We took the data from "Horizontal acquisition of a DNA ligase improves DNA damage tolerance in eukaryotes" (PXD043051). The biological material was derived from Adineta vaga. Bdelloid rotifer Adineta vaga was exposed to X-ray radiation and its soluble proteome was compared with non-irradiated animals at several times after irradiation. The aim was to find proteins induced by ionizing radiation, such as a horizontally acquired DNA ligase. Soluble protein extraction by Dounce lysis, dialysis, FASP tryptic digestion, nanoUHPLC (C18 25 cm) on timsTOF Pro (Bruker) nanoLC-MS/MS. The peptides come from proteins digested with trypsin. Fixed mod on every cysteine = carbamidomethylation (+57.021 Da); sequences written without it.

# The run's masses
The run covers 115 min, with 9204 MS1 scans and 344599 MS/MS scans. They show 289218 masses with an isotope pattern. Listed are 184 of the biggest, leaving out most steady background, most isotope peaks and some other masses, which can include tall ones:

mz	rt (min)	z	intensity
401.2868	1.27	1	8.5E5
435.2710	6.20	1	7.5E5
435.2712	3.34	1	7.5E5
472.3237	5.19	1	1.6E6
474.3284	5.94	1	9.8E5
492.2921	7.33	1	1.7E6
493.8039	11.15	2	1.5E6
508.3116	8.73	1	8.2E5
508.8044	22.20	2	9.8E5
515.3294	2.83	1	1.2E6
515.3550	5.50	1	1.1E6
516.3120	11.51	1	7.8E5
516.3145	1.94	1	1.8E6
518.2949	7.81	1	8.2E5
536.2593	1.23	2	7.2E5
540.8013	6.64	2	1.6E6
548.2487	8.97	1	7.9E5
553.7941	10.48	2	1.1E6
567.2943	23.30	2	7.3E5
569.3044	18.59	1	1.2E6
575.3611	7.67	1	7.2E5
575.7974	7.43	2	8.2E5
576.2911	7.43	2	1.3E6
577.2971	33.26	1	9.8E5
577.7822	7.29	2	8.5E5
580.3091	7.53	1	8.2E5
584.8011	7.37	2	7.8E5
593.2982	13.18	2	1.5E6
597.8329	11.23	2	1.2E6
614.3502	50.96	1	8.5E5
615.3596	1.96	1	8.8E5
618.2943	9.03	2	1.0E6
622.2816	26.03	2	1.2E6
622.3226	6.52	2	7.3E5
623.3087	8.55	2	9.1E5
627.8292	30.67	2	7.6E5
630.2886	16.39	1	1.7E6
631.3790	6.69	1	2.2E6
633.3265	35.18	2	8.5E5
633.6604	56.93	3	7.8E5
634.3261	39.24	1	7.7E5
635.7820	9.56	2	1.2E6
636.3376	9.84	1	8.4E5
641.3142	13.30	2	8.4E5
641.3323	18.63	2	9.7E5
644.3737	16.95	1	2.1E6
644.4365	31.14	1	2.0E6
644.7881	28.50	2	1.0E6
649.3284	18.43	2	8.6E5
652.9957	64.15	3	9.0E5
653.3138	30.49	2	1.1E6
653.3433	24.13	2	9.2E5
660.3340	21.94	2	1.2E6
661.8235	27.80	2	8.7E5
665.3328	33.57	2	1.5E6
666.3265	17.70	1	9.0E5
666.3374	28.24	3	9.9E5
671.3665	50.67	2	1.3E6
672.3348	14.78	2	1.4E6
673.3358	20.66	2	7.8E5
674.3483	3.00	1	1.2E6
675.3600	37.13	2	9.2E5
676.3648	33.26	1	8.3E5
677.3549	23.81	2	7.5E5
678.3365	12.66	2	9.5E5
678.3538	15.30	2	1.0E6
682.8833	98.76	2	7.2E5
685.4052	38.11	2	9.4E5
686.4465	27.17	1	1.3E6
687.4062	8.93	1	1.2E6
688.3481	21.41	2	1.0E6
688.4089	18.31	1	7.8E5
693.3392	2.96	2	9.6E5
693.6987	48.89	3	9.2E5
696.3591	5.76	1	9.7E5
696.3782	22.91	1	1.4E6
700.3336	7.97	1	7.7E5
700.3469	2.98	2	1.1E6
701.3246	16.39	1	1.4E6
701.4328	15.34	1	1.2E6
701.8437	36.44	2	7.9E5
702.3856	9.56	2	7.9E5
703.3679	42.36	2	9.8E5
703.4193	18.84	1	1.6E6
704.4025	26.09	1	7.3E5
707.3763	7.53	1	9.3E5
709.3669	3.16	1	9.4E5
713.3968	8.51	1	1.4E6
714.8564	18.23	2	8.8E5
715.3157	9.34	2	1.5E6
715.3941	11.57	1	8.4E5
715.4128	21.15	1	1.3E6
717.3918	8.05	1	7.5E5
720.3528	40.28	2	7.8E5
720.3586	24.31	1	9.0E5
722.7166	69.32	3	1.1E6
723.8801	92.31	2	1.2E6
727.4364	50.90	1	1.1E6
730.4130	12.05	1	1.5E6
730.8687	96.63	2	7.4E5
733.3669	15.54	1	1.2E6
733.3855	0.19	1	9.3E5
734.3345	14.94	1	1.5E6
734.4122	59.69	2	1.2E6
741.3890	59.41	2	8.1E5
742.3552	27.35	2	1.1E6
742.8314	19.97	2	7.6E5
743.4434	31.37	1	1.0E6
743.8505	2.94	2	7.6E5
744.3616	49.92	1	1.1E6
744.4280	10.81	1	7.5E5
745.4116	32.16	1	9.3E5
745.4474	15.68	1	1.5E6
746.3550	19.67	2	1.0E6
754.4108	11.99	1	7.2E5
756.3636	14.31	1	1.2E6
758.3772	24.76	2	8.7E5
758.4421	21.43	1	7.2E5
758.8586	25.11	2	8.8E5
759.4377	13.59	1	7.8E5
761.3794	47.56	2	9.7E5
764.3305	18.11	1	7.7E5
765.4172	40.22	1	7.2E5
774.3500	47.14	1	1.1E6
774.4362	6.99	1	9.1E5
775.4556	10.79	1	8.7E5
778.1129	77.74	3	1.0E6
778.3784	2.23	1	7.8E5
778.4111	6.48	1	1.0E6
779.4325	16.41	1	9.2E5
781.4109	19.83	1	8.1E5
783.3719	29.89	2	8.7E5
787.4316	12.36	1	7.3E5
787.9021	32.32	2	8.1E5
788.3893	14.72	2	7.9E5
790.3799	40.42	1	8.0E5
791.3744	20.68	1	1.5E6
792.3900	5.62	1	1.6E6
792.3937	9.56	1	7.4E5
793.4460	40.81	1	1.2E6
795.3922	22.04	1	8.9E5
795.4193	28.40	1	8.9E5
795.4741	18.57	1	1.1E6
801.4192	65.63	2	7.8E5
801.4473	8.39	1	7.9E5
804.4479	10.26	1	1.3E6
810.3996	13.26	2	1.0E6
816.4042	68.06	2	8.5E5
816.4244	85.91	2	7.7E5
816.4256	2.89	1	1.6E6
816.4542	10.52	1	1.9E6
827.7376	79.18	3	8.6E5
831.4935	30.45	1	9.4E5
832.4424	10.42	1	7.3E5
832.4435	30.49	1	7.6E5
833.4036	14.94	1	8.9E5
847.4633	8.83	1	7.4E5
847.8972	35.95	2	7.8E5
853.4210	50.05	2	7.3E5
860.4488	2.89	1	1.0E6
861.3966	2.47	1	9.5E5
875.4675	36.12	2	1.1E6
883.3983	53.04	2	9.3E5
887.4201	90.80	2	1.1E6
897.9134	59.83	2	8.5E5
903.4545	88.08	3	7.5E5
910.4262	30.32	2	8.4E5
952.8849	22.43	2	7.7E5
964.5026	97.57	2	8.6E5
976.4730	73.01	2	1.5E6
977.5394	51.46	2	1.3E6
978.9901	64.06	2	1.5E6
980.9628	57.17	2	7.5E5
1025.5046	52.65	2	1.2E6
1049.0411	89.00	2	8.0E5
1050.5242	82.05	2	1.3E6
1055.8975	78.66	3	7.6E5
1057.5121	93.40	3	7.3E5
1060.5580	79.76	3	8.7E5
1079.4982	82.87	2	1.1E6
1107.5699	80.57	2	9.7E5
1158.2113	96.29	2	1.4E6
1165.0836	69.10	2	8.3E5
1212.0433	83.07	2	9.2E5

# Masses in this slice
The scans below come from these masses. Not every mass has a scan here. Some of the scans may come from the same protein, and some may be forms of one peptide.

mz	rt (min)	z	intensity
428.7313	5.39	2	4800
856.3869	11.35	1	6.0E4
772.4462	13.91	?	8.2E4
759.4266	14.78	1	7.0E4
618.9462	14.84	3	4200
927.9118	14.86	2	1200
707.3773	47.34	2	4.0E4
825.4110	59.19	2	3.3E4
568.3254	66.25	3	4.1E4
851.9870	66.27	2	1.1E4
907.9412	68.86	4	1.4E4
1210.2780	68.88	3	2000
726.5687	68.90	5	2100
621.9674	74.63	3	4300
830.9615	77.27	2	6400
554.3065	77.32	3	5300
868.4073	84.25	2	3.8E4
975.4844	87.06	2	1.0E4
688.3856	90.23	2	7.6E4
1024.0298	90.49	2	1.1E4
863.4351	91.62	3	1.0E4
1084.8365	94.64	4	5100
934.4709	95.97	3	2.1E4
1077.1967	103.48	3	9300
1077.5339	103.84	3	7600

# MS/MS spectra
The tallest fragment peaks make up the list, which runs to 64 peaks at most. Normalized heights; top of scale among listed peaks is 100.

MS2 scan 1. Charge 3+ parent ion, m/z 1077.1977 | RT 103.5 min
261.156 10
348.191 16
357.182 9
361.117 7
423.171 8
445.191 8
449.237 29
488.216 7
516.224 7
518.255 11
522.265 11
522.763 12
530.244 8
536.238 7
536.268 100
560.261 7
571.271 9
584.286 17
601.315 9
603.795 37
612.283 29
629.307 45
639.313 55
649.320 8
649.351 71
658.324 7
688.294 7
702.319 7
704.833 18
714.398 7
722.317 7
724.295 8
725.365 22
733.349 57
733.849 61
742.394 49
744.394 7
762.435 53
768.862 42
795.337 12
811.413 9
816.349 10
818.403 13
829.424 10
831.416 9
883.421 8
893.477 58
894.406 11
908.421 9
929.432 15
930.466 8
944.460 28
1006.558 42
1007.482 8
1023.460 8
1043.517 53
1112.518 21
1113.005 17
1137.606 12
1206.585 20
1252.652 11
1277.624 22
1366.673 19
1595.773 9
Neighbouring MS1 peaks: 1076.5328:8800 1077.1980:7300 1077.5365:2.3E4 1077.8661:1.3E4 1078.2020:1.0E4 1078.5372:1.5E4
Candidates, best first:
  IACANVLSDVYAMGAVEVDNMLMLLSTSNK | high
Protein: Selenide, water dikinase (OKA104_LOCUS13294, A0A818VGN8, Adineta steineri)
Peak labels: 261.156 is y2; 348.191 is y3; 449.237 is y4; 536.268 is y5; 649.351 is y6; 762.435 is y7; 893.477 is y8; 1006.558 is y9; 1137.606 is y10; 1366.673 is y12; 530.244 is b5; 629.307 is b6; 742.394 is b7; 829.424 is b8; 944.460 is b9; 1043.517 is b10; 1206.585 is b11; 1277.624 is b12; 518.255 is y5-H2O; 612.283 is b6-NH3; 725.365 is b7-NH3; 811.413 is b8-H2O; 601.315 is a6; 714.398 is a7; 361.117 is internal DNM; 423.171 is internal YAMG

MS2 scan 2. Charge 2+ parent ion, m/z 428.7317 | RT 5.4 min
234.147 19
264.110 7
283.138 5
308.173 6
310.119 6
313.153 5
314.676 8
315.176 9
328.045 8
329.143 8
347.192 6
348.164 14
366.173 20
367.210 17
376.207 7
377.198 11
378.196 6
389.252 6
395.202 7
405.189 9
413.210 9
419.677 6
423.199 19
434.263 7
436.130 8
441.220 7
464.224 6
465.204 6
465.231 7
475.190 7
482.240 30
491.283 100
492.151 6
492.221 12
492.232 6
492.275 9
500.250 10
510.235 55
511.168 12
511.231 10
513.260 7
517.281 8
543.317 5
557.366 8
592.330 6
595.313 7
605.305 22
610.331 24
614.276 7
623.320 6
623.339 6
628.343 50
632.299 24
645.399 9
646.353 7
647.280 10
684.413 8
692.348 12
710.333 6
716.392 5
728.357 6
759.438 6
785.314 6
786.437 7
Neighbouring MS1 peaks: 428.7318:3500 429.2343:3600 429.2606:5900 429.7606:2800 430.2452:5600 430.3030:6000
Candidates, best first:
  DLHGSISK | high
Protein: Selenide, water dikinase (OKA104_LOCUS13294, A0A818VGN8, Adineta steineri)
Peak labels: 234.147 is y2; 434.263 is y4; 491.283 is y5; 628.343 is y6; 314.676 is y6++; 366.173 is b3; 423.199 is b4; 510.235 is b5; 623.320 is b6; 610.331 is y6-H2O; 348.164 is b3-H2O; 405.189 is b4-H2O; 492.221 is b5-H2O; 605.305 is b6-H2O; 692.348 is b7-H2O; 395.202 is a4; 482.240 is a5; 308.173 is internal LHG

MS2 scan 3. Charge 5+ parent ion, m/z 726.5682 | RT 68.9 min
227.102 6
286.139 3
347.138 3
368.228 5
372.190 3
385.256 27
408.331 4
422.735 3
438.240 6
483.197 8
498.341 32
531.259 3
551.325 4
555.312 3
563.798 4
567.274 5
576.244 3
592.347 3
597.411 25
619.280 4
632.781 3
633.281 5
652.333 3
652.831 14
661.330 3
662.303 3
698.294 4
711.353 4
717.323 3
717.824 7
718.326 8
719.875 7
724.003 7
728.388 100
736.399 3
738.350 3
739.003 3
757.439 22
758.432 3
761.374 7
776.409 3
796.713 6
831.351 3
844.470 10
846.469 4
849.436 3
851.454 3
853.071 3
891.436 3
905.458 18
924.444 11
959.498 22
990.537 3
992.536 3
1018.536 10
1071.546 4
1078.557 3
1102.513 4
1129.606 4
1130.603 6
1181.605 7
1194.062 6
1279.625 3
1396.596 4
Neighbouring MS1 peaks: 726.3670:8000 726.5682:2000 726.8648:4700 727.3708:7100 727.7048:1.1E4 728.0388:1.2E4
Candidates, best first:
  NGYGDGQHHQGLMPESKPTPVVGIGLDSCVIPIR | fairly high
Protein: Selenide, water dikinase (OKA104_LOCUS13294, A0A818VGN8, Adineta steineri)
Peak labels: 385.256 is y3; 498.341 is y4; 597.411 is y5; 757.439 is y6; 844.470 is y7; 422.735 is y7++; 959.498 is y8; 1129.606 is y10; 576.244 is b11++; 632.781 is b12++; 698.294 is b13++; 1194.062 is b23++; 853.071 is b25+++; 368.228 is y3-NH3; 286.139 is internal GLD; 347.138 is internal SCV

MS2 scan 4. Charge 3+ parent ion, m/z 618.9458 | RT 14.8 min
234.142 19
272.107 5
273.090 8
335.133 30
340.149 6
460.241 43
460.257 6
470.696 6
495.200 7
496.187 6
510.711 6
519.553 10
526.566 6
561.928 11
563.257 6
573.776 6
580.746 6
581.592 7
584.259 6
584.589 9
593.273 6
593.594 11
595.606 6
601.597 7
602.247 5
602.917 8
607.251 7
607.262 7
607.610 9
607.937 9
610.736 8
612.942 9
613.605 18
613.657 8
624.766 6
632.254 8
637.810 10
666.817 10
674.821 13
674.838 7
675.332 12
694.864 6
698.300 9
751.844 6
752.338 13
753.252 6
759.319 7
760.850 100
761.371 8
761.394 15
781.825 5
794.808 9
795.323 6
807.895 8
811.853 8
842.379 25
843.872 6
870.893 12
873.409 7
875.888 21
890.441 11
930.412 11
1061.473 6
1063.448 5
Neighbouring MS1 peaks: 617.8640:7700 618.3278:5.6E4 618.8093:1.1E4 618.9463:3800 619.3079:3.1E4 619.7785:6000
Candidates, best first:
  NGYGDGQHHQGLMPESK | fairly high
Protein: Selenide, water dikinase (OKA104_LOCUS13294, A0A818VGN8, Adineta steineri)
Peak labels: 234.142 is y2; 460.241 is y4; 761.394 is y7; 674.821 is y12++; 760.850 is y14++; 842.379 is y15++; 870.893 is y16++; 335.133 is b3; 698.300 is b13++; 573.776 is y10-NH3++; 637.810 is y11-NH3++; 751.844 is y14-H2O++; 752.338 is y14-NH3++; 612.942 is precursor-H2O+++

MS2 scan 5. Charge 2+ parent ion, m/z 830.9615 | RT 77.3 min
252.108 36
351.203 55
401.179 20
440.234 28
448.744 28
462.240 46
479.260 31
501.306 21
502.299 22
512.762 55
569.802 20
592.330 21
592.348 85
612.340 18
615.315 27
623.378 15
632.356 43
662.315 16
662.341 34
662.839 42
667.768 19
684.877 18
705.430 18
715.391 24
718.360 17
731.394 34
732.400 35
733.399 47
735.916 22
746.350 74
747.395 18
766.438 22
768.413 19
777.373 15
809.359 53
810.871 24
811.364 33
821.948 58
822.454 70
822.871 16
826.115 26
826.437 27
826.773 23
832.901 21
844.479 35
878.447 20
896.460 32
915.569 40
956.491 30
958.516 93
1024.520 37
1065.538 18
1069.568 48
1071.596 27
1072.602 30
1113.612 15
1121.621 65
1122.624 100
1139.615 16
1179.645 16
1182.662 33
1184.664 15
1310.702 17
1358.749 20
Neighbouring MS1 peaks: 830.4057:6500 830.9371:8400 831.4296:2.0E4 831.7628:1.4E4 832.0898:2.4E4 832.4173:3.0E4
Candidates, best first:
  ERDTIMPLILQGFK | high
Protein: Selenide, water dikinase (OKA104_LOCUS13294, A0A818VGN8, Adineta steineri)
Peak labels: 351.203 is y3; 479.260 is y4; 592.348 is y5; 705.430 is y6; 915.569 is y8; 766.438 is y13++; 401.179 is b3; 615.315 is b5; 746.350 is b6; 956.491 is b8; 1069.568 is b9; 1182.662 is b10; 1310.702 is b11; 462.240 is y4-NH3; 1358.749 is y12-NH3; 718.360 is a6; 821.948 is precursor-H2O++; 822.454 is precursor-NH3++

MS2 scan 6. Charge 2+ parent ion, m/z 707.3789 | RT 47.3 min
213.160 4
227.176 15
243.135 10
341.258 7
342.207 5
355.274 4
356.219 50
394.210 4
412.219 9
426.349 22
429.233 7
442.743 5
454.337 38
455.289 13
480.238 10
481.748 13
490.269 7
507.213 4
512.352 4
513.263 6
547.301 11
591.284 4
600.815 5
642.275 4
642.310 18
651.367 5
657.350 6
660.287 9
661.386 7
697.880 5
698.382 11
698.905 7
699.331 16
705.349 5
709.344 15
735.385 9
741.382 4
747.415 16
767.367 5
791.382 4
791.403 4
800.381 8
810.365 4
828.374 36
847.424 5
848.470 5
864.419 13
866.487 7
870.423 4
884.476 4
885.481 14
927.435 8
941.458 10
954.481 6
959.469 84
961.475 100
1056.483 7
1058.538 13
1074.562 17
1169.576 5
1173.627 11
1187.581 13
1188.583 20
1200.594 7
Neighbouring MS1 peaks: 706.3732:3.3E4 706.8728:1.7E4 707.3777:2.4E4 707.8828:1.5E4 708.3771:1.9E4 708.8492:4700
Candidates, best first:
  IIEVPAKDTEGEL | fairly high
Protein: Selenide, water dikinase (OKA104_LOCUS13294, A0A818VGN8, Adineta steineri)
Peak labels: 791.382 is y7; 959.469 is y9; 480.238 is y9++; 1058.538 is y10; 1187.581 is y11; 227.176 is b2; 356.219 is b3; 455.289 is b4; 243.135 is y2-H2O; 941.458 is y9-H2O; 1169.576 is y11-H2O; 412.219 is internal PAKD; 642.310 is internal PAKDTE

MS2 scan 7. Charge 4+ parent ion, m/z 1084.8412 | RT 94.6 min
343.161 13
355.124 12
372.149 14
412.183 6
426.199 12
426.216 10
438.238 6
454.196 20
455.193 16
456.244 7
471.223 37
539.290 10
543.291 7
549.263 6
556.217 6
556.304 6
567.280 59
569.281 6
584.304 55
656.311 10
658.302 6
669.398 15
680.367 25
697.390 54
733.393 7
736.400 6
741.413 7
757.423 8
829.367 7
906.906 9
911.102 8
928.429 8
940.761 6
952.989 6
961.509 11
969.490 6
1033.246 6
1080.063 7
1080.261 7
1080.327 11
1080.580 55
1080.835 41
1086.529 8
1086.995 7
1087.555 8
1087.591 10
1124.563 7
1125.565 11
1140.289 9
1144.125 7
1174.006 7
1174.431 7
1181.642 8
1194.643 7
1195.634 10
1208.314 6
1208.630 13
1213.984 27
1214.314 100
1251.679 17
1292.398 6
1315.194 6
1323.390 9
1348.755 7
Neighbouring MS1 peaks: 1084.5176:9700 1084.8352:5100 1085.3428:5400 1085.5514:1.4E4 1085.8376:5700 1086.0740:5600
Candidates, best first:
  QNEVIIPENAMIGDVLVLTKPLGTQVAVNAHQWLEKPDR | fairly high
Protein: a variant or close relative of Selenide, water dikinase (OKA104_LOCUS13294, A0A818VGN8, Adineta steineri)
Peak labels: 757.423 is y6; 1208.630 is y9; 1080.063 is y19++; 1144.125 is y20++; 1033.246 is y28+++; 1181.642 is y32+++; 1213.984 is y33+++; 1251.679 is y34+++; 372.149 is b3; 471.223 is b4; 584.304 is b5; 697.390 is b6; 1348.755 is y24-NH3++; 355.124 is b3-NH3; 454.196 is b4-NH3; 567.280 is b5-NH3; 680.367 is b6-NH3; 669.398 is a6; 1080.327 is precursor-H2O++++; 1080.580 is precursor-NH3++++; 343.161 is internal NEV; 412.183 is internal PENA; 456.244 is internal NEVI; 656.311 is internal PENAMI; 1080.835 is precursor-NH3++++ M+1; 1214.314 is y33+++ M+1

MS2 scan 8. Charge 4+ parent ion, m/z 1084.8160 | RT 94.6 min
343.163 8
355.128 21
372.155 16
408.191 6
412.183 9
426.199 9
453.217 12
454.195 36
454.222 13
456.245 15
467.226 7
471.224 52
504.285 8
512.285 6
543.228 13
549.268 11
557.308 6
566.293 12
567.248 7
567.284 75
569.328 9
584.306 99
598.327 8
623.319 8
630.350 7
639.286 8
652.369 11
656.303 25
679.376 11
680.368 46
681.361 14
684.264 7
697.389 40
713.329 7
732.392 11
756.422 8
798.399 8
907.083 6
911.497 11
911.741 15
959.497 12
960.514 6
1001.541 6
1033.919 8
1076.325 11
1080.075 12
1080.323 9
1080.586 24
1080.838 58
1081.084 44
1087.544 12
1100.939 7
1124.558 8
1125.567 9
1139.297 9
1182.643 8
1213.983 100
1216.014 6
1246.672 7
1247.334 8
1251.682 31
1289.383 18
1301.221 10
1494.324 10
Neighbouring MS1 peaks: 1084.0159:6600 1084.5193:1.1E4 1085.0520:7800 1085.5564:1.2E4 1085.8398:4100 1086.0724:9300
The same precursor as scan 7 and at about the same time. The peaks in common include that scan's b3, b4, b5, b6, y19++, y33+++ and y34+++.
Candidates, best first:
  QNEVIIPENAMIGDVLVLTKPLGTQVAVNAHQWLEKPDR | low
Protein: a variant or close relative of Selenide, water dikinase (OKA104_LOCUS13294, A0A818VGN8, Adineta steineri), if the peptide is right
Peak labels: 1080.075 is y19++; 1213.983 is y33+++; 1251.682 is y34+++; 1289.383 is y35+++; 372.155 is b3; 471.224 is b4; 584.306 is b5; 697.389 is b6; 355.128 is b3-NH3; 453.217 is b4-H2O; 454.195 is b4-NH3; 566.293 is b5-H2O; 567.284 is b5-NH3; 679.376 is b6-H2O; 680.368 is b6-NH3; 1081.084 is b20-NH3++; 1080.323 is precursor-H2O++++; 1080.586 is precursor-NH3++++; 343.163 is internal NEV; 412.183 is internal PENA; 456.245 is internal NEVI; 543.228 is internal PENAM; 557.308 is internal WLEK; 1080.838 is precursor-NH3++++ M+1

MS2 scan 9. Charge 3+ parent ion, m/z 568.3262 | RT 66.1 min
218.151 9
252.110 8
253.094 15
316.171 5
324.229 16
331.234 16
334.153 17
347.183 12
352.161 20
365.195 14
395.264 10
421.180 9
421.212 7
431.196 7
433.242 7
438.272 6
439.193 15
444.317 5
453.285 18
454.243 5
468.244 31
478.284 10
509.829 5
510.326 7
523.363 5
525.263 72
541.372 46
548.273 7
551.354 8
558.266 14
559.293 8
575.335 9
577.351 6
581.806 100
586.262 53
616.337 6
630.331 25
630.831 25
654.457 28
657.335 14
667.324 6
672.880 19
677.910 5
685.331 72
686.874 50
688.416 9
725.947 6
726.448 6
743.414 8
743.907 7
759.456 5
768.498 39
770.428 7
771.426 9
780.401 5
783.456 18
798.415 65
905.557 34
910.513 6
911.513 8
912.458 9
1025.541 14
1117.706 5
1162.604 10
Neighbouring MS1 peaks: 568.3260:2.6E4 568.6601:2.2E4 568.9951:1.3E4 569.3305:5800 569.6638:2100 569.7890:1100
Candidates, best first:
  HDVSFVIHNLPIIAK | high
Protein: Selenide, water dikinase (OKA104_LOCUS13294, A0A818VGN8, Adineta steineri)
Peak labels: 218.151 is y2; 331.234 is y3; 444.317 is y4; 541.372 is y5; 654.457 is y6; 768.498 is y7; 905.557 is y8; 453.285 is y8++; 509.829 is y9++; 1117.706 is y10; 725.947 is y13++; 783.456 is y14++; 253.094 is b2; 352.161 is b3; 439.193 is b4; 586.262 is b5; 685.331 is b6; 798.415 is b7; 468.244 is b8++; 525.263 is b9++; 1162.604 is b10; 581.806 is b10++; 630.331 is b11++; 686.874 is b12++; 743.414 is b13++; 334.153 is b3-H2O; 421.180 is b4-H2O; 667.324 is b6-H2O; 780.401 is b7-H2O; 770.428 is b14-NH3++; 558.266 is a5; 657.335 is a6; 252.110 is internal HN; 324.229 is internal LPI; 365.195 is internal IHN; 395.264 is internal PIIA; 433.242 is internal VSFV; 438.272 is internal NLPI; 510.326 is y9++ M+1; 630.831 is b11++ M+1; 726.448 is y13++ M+1

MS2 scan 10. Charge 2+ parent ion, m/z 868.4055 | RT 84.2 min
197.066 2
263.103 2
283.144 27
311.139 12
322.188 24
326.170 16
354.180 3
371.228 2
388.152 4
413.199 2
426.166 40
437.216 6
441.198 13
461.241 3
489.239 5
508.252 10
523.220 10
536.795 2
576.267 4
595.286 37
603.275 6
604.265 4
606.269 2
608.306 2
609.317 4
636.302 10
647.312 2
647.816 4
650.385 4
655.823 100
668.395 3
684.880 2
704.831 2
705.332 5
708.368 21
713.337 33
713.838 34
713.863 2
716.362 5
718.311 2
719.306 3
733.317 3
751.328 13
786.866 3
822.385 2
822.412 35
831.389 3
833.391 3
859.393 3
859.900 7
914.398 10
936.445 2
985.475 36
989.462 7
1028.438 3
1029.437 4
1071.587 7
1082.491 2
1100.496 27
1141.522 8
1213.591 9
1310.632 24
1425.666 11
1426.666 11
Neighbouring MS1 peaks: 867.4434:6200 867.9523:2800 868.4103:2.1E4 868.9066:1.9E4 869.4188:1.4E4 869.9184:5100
Candidates, best first:
  YFDPLDYNLSADFR | high
Protein: Selenide, water dikinase (OKA104_LOCUS13294, A0A818VGN8, Adineta steineri)
Peak labels: 322.188 is y2; 437.216 is y3; 508.252 is y4; 595.286 is y5; 708.368 is y6; 822.412 is y7; 985.475 is y8; 1100.496 is y9; 1213.591 is y10; 1310.632 is y11; 655.823 is y11++; 1425.666 is y12; 713.337 is y12++; 786.866 is y13++; 311.139 is b2; 426.166 is b3; 523.220 is b4; 636.302 is b5; 751.328 is b6; 914.398 is b7; 1028.438 is b8; 1141.522 is b9; 1082.491 is y9-H2O; 647.312 is y11-NH3++; 704.831 is y12-NH3++; 733.317 is b6-H2O; 283.144 is a2; 608.306 is a5; 859.393 is precursor-H2O++; 263.103 is internal FD; 326.170 is internal DPL; 441.198 is internal DPLD; 603.275 is internal PLDYN; 716.362 is internal PLDYNL; 713.838 is y12++ M+1; 1426.666 is y12 M+1

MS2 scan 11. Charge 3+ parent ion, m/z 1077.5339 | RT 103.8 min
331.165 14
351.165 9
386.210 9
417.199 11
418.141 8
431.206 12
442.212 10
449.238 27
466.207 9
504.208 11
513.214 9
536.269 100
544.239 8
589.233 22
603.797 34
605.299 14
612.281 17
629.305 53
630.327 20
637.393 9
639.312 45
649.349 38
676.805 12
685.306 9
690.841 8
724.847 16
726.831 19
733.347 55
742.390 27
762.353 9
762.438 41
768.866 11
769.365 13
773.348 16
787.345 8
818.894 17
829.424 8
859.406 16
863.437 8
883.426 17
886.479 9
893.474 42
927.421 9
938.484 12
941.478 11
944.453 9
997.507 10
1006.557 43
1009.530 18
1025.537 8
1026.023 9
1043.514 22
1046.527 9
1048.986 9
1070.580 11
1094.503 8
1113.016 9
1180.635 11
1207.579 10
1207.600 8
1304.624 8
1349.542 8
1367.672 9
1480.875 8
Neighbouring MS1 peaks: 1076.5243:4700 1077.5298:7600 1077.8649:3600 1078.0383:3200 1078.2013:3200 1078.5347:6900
Candidates, best first:
  IACANVLSDVYAMGAVEVDNMLMLLSTSNK as its M+1 isotope | low
  IACANVLSDVYAMGAVEVDN(+0.98)MLMLLSTSNK | very low
Deamidation and a 13C precursor both add about 1 Da.
Protein: Selenide, water dikinase (OKA104_LOCUS13294, A0A818VGN8, Adineta steineri)
Peak labels for the first candidate: 449.238 is y4; 536.269 is y5; 649.349 is y6; 762.438 is y7; 893.474 is y8; 1006.557 is y9; 629.305 is b6; 742.390 is b7; 829.424 is b8; 944.453 is b9; 1043.514 is b10; 331.165 is y3-NH3; 724.847 is y13-NH3++; 513.214 is b5-NH3; 612.281 is b6-NH3; 927.421 is b9-NH3

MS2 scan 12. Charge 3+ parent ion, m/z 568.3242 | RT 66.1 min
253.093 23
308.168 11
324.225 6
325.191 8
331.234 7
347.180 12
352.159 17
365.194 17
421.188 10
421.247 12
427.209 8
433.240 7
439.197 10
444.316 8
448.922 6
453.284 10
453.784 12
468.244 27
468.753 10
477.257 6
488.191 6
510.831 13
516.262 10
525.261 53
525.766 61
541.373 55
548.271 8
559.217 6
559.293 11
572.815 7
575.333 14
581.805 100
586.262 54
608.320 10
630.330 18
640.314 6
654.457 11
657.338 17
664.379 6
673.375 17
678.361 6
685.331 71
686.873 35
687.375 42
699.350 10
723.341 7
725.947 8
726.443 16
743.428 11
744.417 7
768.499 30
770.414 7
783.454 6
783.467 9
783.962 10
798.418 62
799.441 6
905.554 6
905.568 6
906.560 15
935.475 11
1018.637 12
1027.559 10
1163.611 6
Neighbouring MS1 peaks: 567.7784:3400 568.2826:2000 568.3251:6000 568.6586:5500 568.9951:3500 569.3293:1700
The same precursor as scan 9 and at about the same time. The peaks in common include that scan's y4, y5, y6, y7, y8, y8++, y13++ and y14++.
Candidates, best first:
  HDVSFVIHNLPIIAK | high
Protein: Selenide, water dikinase (OKA104_LOCUS13294, A0A818VGN8, Adineta steineri)
Peak labels: 331.234 is y3; 444.316 is y4; 541.373 is y5; 654.457 is y6; 768.499 is y7; 905.554 is y8; 453.284 is y8++; 1018.637 is y9; 725.947 is y13++; 783.454 is y14++; 253.093 is b2; 352.159 is b3; 439.197 is b4; 586.262 is b5; 685.331 is b6; 798.418 is b7; 935.475 is b8; 468.244 is b8++; 525.261 is b9++; 581.805 is b10++; 630.330 is b11++; 686.873 is b12++; 743.428 is b13++; 421.188 is b4-H2O; 516.262 is b9-H2O++; 678.361 is b12-NH3++; 770.414 is b14-NH3++; 657.338 is a6; 365.194 is internal IHN; 525.766 is b9++ M+1; 687.375 is b12++ M+1; 783.962 is y14++ M+1

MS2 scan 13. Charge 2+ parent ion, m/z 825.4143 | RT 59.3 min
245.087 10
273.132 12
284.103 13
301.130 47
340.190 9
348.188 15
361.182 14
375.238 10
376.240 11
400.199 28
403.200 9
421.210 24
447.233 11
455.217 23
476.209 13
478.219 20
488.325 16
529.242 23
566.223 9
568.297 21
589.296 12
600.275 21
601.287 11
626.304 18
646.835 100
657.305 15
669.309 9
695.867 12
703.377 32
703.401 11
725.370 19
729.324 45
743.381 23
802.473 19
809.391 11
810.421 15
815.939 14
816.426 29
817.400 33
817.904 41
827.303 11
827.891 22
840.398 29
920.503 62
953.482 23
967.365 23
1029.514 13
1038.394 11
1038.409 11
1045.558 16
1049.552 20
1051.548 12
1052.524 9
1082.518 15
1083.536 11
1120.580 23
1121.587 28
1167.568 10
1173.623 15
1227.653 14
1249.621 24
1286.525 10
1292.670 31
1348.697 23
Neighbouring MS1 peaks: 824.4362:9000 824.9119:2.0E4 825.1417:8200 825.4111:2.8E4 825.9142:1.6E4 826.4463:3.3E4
Candidates, best first:
  DELPIEIDVGQEHR | high
Protein: Selenide, water dikinase (OKA104_LOCUS13294, A0A818VGN8, Adineta steineri)
Peak labels: 626.304 is y5; 725.370 is y6; 840.398 is y7; 953.482 is y8; 1082.518 is y9; 1292.670 is y11; 646.835 is y11++; 703.377 is y12++; 455.217 is b4; 568.297 is b5; 810.421 is b7; 589.296 is y10-H2O++; 340.190 is internal ELP

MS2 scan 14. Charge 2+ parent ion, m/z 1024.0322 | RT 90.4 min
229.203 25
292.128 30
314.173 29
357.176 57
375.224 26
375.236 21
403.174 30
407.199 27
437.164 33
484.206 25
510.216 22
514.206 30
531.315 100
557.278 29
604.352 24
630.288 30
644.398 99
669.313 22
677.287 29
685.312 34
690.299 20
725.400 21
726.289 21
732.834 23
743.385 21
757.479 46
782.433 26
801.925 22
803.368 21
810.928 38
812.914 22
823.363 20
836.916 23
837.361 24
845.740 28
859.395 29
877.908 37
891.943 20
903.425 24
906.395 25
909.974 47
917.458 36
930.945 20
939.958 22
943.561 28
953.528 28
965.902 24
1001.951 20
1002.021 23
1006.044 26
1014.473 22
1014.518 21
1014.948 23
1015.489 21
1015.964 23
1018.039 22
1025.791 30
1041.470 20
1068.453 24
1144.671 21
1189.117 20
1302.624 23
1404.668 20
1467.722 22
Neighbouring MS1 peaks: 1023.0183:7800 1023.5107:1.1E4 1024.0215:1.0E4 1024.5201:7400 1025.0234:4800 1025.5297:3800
Candidates, best first:
  DIQAQEGYQAWIIGVVEK | fairly high
Protein: Selenide, water dikinase (OKA104_LOCUS13294, A0A818VGN8, Adineta steineri)
Peak labels: 375.224 is y3; 531.315 is y5; 644.398 is y6; 757.479 is y7; 943.561 is y8; 909.974 is y16++; 357.176 is b3; 685.312 is b6

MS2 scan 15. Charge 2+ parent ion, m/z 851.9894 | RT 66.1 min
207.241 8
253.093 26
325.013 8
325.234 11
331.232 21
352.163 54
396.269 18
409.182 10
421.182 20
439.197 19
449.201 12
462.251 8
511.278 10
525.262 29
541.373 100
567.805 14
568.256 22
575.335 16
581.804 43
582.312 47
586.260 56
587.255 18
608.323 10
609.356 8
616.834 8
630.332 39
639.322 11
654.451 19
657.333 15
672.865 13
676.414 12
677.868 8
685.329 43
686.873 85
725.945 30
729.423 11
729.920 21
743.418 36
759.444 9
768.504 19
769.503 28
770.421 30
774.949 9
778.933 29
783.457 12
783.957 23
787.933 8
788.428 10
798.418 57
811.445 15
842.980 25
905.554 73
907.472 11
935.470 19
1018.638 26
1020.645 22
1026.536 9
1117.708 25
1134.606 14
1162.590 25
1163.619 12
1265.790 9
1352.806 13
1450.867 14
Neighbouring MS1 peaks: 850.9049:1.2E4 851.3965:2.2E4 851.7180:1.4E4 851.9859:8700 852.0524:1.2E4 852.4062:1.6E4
Same neutral mass as scan 9, in a different charge state and at about the same time. The peaks in common include scan 9's y3, y5, y6, y7, y8, y10, y13++ and y14++.
Candidates, best first:
  HDVSFVIHNLPIIAK | high
Protein: Selenide, water dikinase (OKA104_LOCUS13294, A0A818VGN8, Adineta steineri)
Peak labels: 331.232 is y3; 541.373 is y5; 654.451 is y6; 768.504 is y7; 905.554 is y8; 1018.638 is y9; 1117.708 is y10; 676.414 is y12++; 1450.867 is y13; 725.945 is y13++; 783.457 is y14++; 253.093 is b2; 352.163 is b3; 439.197 is b4; 586.260 is b5; 685.329 is b6; 798.418 is b7; 935.470 is b8; 525.262 is b9++; 1162.590 is b10; 581.804 is b10++; 630.332 is b11++; 686.873 is b12++; 743.418 is b13++; 778.933 is b14++; 774.949 is y14-NH3++; 421.182 is b4-H2O; 568.256 is b5-H2O; 677.868 is b12-H2O++; 770.421 is b14-NH3++; 657.333 is a6; 1134.606 is a10; 842.980 is precursor-H2O++; 449.201 is internal DVSF

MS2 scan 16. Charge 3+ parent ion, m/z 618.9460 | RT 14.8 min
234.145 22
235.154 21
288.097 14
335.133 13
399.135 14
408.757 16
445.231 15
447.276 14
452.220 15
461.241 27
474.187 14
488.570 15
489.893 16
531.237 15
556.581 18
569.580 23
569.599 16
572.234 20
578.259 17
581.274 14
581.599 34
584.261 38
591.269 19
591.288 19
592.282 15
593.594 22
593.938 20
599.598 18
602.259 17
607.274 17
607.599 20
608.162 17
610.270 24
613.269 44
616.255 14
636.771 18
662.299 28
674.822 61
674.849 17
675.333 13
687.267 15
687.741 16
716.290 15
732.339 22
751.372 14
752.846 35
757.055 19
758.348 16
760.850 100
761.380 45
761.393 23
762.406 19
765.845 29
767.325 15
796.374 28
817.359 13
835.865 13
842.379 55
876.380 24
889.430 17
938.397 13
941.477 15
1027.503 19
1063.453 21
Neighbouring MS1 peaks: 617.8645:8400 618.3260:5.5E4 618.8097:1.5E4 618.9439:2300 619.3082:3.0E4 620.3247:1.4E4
Same precursor as scan 4 and at about the same time. Shared peaks include scan 4's b3, y2, y7, y12++, y14++ and y15++.
Candidates, best first:
  NGYGDGQHHQGLMPESK | high
Protein: Selenide, water dikinase (OKA104_LOCUS13294, A0A818VGN8, Adineta steineri)
Peak labels: 234.145 is y2; 591.288 is y5; 761.393 is y7; 889.430 is y8; 445.231 is y8++; 674.822 is y12++; 732.339 is y13++; 760.850 is y14++; 842.379 is y15++; 335.133 is b3; 613.269 is precursor-NH3+++

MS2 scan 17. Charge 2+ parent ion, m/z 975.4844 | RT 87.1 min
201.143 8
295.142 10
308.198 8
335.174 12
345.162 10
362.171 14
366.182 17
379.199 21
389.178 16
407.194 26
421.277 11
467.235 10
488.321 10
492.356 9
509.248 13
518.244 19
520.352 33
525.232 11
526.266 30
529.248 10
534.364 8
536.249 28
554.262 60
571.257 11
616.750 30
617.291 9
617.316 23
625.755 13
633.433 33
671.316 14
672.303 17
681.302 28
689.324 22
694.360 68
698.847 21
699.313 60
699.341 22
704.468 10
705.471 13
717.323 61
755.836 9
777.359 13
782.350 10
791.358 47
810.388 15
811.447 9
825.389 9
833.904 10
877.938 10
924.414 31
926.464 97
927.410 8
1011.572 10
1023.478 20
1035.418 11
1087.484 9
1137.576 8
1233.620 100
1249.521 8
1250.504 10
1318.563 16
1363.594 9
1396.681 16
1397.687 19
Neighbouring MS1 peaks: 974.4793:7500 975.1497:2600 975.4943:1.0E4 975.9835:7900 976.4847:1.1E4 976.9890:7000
Candidates, best first:
  STAFFYPLVDDPYVMGK | fairly high
Protein: Selenide, water dikinase (OKA104_LOCUS13294, A0A818VGN8, Adineta steineri)
Peak labels: 335.174 is y3; 694.360 is y6; 924.414 is y8; 1023.478 is y9; 1233.620 is y11; 617.316 is y11++; 1396.681 is y12; 698.847 is y12++; 407.194 is b4; 554.262 is b5; 717.323 is b6; 389.178 is b4-H2O; 536.249 is b5-H2O; 699.313 is b6-H2O; 379.199 is a4; 526.266 is a5; 295.142 is internal FF; 366.182 is internal AFF; 529.248 is internal AFFY; 1397.687 is y12 M+1

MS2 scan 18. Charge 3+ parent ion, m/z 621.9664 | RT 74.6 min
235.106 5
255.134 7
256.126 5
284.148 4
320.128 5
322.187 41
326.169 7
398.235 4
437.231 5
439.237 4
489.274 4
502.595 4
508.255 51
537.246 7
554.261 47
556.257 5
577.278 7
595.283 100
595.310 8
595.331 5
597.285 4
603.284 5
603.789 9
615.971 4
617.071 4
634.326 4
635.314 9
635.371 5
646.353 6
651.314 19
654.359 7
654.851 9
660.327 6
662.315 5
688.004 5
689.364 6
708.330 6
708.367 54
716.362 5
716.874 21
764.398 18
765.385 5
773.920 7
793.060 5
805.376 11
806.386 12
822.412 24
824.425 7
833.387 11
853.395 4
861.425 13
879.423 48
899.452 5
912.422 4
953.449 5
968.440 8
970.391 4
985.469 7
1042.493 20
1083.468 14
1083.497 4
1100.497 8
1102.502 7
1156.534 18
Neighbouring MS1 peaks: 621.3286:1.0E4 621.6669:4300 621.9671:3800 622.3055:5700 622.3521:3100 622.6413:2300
Relative to scan 10, this peptide measures about 128.08 Da heavier. Recurring here: that scan's y2, y4, y5, y6, y7, y8 and y9. Moved by the same mass: that scan's b3 to 554.261 (b4 here), b4 to 651.314 (b5 here), b5 to 764.398 (b6 here), b6 to 879.423 (b7 here), b7 to 1042.493 (b8 here).
Candidates, best first:
  KYFDPLDYNLSADFR | high
Protein: Selenide, water dikinase (OKA104_LOCUS13294, A0A818VGN8, Adineta steineri)
Peak labels: 322.187 is y2; 508.255 is y4; 595.283 is y5; 708.367 is y6; 822.412 is y7; 985.469 is y8; 1100.497 is y9; 439.237 is b3; 554.261 is b4; 651.314 is b5; 764.398 is b6; 879.423 is b7; 1042.493 is b8; 1156.534 is b9; 635.314 is b10++; 577.278 is y5-H2O; 805.376 is y7-NH3; 968.440 is y8-NH3; 1083.468 is y9-NH3; 861.425 is b7-H2O; 615.971 is precursor-H2O+++; 326.169 is internal DPL; 716.362 is internal PLDYNL

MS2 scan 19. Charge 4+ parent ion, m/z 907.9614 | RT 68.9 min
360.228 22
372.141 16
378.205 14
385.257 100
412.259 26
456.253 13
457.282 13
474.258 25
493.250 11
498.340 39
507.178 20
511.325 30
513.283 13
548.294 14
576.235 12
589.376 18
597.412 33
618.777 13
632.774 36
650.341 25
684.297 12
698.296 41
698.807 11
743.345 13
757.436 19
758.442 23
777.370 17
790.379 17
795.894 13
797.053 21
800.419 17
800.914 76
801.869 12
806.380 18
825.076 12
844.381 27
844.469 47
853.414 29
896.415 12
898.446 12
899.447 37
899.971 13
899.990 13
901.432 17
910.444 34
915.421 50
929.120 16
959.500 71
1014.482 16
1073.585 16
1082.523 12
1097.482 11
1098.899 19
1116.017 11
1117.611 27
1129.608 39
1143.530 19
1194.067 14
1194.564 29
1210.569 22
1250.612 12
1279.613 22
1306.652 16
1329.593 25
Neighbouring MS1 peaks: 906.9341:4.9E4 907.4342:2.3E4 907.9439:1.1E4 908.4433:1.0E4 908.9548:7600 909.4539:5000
Same neutral mass as scan 3, at another charge and at about the same time. Recurring here: that scan's b23++, y3, y4, y5, y6, y7, y8 and y10.
Candidates, best first:
  NGYGDGQHHQGLMPESKPTPVVGIGLDSCVIPIR | fairly high
Protein: Selenide, water dikinase (OKA104_LOCUS13294, A0A818VGN8, Adineta steineri)
Peak labels: 385.257 is y3; 498.340 is y4; 597.412 is y5; 757.436 is y6; 844.469 is y7; 959.500 is y8; 1129.608 is y10; 1117.611 is y21++; 1098.899 is y31+++; 507.178 is b5; 576.235 is b11++; 632.774 is b12++; 698.296 is b13++; 1116.017 is b21++; 777.370 is b22+++; 1194.067 is b23++; 1250.612 is b24++; 929.120 is b27+++; 1194.564 is b23++ M+1

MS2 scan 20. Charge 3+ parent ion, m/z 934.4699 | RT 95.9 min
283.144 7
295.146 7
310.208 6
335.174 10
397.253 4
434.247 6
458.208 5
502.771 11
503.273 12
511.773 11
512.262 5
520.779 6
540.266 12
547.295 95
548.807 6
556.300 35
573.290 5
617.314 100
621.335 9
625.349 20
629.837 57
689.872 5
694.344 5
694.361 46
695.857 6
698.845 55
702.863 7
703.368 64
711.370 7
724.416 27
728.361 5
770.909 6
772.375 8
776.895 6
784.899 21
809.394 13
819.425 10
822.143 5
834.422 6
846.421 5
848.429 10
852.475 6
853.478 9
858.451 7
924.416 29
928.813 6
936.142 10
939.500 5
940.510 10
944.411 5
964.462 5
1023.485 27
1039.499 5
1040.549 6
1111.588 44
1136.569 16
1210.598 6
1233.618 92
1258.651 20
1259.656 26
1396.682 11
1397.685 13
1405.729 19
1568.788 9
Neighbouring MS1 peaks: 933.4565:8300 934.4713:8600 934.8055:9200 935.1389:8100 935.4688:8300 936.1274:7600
Against scan 17, this peptide measures about 851.43 Da heavier. The peaks in common include scan 17's y3, y6, y8, y9, y11, y11++, y12 and y12++. Moved by the same mass: that scan's b4 to 1258.651 (b12 here), b6 to 1568.788 (b14 here).
Candidates, best first:
  HGGLFLVQSTAFFYPLVDDPYVMGK | high
Protein: Selenide, water dikinase (OKA104_LOCUS13294, A0A818VGN8, Adineta steineri)
Peak labels: 335.174 is y3; 434.247 is y4; 694.361 is y6; 809.394 is y7; 924.416 is y8; 1023.485 is y9; 1136.569 is y10; 1233.618 is y11; 617.314 is y11++; 1396.682 is y12; 698.845 is y12++; 772.375 is y13++; 1039.499 is y18++; 512.262 is b5; 625.349 is b6; 724.416 is b7; 852.475 is b8; 939.500 is b9; 1040.549 is b10; 520.779 is b10++; 1111.588 is b11; 556.300 is b11++; 1258.651 is b12; 629.837 is b12++; 1405.729 is b13; 703.368 is b13++; 1568.788 is b14; 784.899 is b14++; 1210.598 is y21-NH3++; 511.773 is b10-H2O++; 547.295 is b11-H2O++; 295.146 is internal FF; 458.208 is internal FFY; 540.266 is internal PLVDD; 1259.656 is b12 M+1; 1397.685 is y12 M+1

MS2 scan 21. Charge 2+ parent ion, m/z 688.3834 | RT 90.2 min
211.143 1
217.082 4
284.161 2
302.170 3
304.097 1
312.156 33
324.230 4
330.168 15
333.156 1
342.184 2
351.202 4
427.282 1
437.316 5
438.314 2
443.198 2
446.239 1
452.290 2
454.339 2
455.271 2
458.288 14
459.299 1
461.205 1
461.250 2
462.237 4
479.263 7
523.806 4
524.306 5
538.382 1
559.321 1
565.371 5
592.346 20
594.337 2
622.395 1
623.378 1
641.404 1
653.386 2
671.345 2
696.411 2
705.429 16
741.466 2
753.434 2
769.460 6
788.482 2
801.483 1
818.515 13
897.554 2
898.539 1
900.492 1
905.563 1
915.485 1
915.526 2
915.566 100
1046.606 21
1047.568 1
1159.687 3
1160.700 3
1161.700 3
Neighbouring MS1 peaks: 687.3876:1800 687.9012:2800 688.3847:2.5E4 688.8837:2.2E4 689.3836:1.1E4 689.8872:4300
Compared with scan 5, the neutral mass is about 285.16 Da lighter. The peaks in common include scan 5's y3, y4, y5, y6 and y8. Shifted by that mass: that scan's b5 to 330.168 (b3 here), b6 to 461.205 (b4 here), b8 to 671.345 (b6 here).
Candidates, best first:
  DTIMPLILQGFK | high
Protein: Selenide, water dikinase (OKA104_LOCUS13294, A0A818VGN8, Adineta steineri)
Peak labels: 351.202 is y3; 479.263 is y4; 592.346 is y5; 705.429 is y6; 818.515 is y7; 915.566 is y8; 458.288 is y8++; 1046.606 is y9; 523.806 is y9++; 1159.687 is y10; 217.082 is b2; 330.168 is b3; 461.205 is b4; 671.345 is b6; 461.250 is y4-H2O; 462.237 is y4-NH3; 801.483 is y7-NH3; 898.539 is y8-NH3; 312.156 is b3-H2O; 443.198 is b4-H2O; 302.170 is a3; 211.143 is internal PL; 324.230 is internal PLI; 333.156 is internal QGF; 342.184 is internal IMP; 446.239 is internal LQGF; 455.271 is internal IMPL; 565.371 is internal PLILQ; 622.395 is internal PLILQG; 524.306 is y9++ M+1

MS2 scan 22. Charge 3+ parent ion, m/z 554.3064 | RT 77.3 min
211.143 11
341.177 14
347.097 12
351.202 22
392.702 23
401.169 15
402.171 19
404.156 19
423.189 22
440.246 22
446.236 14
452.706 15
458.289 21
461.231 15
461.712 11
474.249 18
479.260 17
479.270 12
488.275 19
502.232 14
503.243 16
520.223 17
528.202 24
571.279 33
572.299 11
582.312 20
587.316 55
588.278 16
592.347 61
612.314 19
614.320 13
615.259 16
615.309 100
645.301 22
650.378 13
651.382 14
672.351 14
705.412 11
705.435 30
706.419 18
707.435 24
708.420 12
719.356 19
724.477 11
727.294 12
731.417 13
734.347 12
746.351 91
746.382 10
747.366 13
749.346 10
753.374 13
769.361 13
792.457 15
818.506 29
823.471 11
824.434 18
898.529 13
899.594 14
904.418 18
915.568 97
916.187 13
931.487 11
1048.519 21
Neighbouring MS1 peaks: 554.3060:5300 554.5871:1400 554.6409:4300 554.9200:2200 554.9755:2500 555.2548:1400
The same neutral mass as scan 5, at another charge and at about the same time. Recurring here: that scan's b5, b6, y3, y4, y5, y6 and y8.
Candidates, best first:
  ERDTIMPLILQGFK | high
Protein: Selenide, water dikinase (OKA104_LOCUS13294, A0A818VGN8, Adineta steineri)
Peak labels: 351.202 is y3; 479.260 is y4; 592.347 is y5; 705.435 is y6; 818.506 is y7; 915.568 is y8; 458.289 is y8++; 502.232 is b4; 615.309 is b5; 746.351 is b6; 898.529 is y8-NH3; 587.316 is a5

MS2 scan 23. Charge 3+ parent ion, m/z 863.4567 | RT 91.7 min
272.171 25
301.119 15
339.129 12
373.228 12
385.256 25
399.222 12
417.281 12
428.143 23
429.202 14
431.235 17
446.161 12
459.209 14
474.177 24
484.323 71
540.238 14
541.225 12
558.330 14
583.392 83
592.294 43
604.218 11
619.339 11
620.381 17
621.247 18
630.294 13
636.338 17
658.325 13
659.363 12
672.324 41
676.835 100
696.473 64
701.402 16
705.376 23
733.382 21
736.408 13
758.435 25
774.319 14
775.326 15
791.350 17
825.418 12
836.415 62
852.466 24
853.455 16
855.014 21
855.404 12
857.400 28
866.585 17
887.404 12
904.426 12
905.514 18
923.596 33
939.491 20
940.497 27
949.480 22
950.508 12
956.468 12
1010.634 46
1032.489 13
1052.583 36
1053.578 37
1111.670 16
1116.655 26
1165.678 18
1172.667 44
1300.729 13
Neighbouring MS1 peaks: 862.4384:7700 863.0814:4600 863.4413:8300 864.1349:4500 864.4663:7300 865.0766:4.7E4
Candidates, best first:
  ACGNAFGLLQGTSAETSGGLLVVLPR | high
Protein: Selenide, water dikinase (OKA104_LOCUS13294, A0A818VGN8, Adineta steineri)
Peak labels: 272.171 is y2; 385.256 is y3; 484.323 is y4; 583.392 is y5; 696.473 is y6; 866.585 is y8; 923.596 is y9; 1010.634 is y10; 1111.670 is y11; 474.177 is b5; 621.247 is b6; 791.350 is b8; 904.426 is b9; 1032.489 is b10; 604.218 is b6-NH3; 774.319 is b8-NH3; 887.404 is b9-NH3
Likely also present: VLITGAGPIGLVSM(+15.99)LAAK (2+), giving 636.338 is y6; 905.514 is y9; 1172.667 is y12; 1300.729 is y14

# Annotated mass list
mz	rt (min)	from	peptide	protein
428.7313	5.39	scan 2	DLHGSISK	Selenide, water dikinase (A0A818VGN8)
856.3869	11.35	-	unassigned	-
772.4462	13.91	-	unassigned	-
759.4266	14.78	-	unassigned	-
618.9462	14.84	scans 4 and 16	NGYGDGQHHQGLMPESK	Selenide, water dikinase (A0A818VGN8)
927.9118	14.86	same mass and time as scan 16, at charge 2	NGYGDGQHHQGLMPESK	Selenide, water dikinase (A0A818VGN8)
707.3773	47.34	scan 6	IIEVPAKDTEGEL	Selenide, water dikinase (A0A818VGN8)
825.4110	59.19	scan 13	DELPIEIDVGQEHR	Selenide, water dikinase (A0A818VGN8)
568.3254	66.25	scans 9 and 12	HDVSFVIHNLPIIAK	Selenide, water dikinase (A0A818VGN8)
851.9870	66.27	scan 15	HDVSFVIHNLPIIAK	Selenide, water dikinase (A0A818VGN8)
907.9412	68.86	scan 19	NGYGDGQHHQGLMPESKPTPVVGIGLDSCVIPIR	Selenide, water dikinase (A0A818VGN8)
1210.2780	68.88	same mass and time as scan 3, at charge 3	NGYGDGQHHQGLMPESKPTPVVGIGLDSCVIPIR	Selenide, water dikinase (A0A818VGN8)
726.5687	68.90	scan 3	NGYGDGQHHQGLMPESKPTPVVGIGLDSCVIPIR	Selenide, water dikinase (A0A818VGN8)
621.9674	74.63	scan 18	KYFDPLDYNLSADFR	Selenide, water dikinase (A0A818VGN8)
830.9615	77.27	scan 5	ERDTIMPLILQGFK	Selenide, water dikinase (A0A818VGN8)
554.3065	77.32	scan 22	ERDTIMPLILQGFK	Selenide, water dikinase (A0A818VGN8)
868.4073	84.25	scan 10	YFDPLDYNLSADFR	Selenide, water dikinase (A0A818VGN8)
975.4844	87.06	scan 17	STAFFYPLVDDPYVMGK	Selenide, water dikinase (A0A818VGN8)
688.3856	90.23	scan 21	DTIMPLILQGFK	Selenide, water dikinase (A0A818VGN8)
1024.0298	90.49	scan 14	DIQAQEGYQAWIIGVVEK	Selenide, water dikinase (A0A818VGN8)
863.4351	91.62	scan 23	ACGNAFGLLQGTSAETSGGLLVVLPR	Selenide, water dikinase (A0A818VGN8)
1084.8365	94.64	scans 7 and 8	QNEVIIPENAMIGDVLVLTKPLGTQVAVNAHQWLEKPDR	a variant or close relative of Selenide, water dikinase (A0A818VGN8)
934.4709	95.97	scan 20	HGGLFLVQSTAFFYPLVDDPYVMGK	Selenide, water dikinase (A0A818VGN8)
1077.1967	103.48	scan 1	IACANVLSDVYAMGAVEVDNMLMLLSTSNK	Selenide, water dikinase (A0A818VGN8)
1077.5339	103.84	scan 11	IACANVLSDVYAMGAVEVDNMLMLLSTSNK as its M+1 isotope (uncertain)	Selenide, water dikinase (A0A818VGN8)

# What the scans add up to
- Scans 1, 2, 3, 4, 5, 6, 7, 9, 10, 11, 12, 13, 14, 15, 16, 17, 18, 19, 20, 21, 22 and 23: 16 peptides of Selenide, water dikinase (OKA104_LOCUS13294, A0A818VGN8, Adineta steineri) or of its close relatives. Scan 8 may belong here too.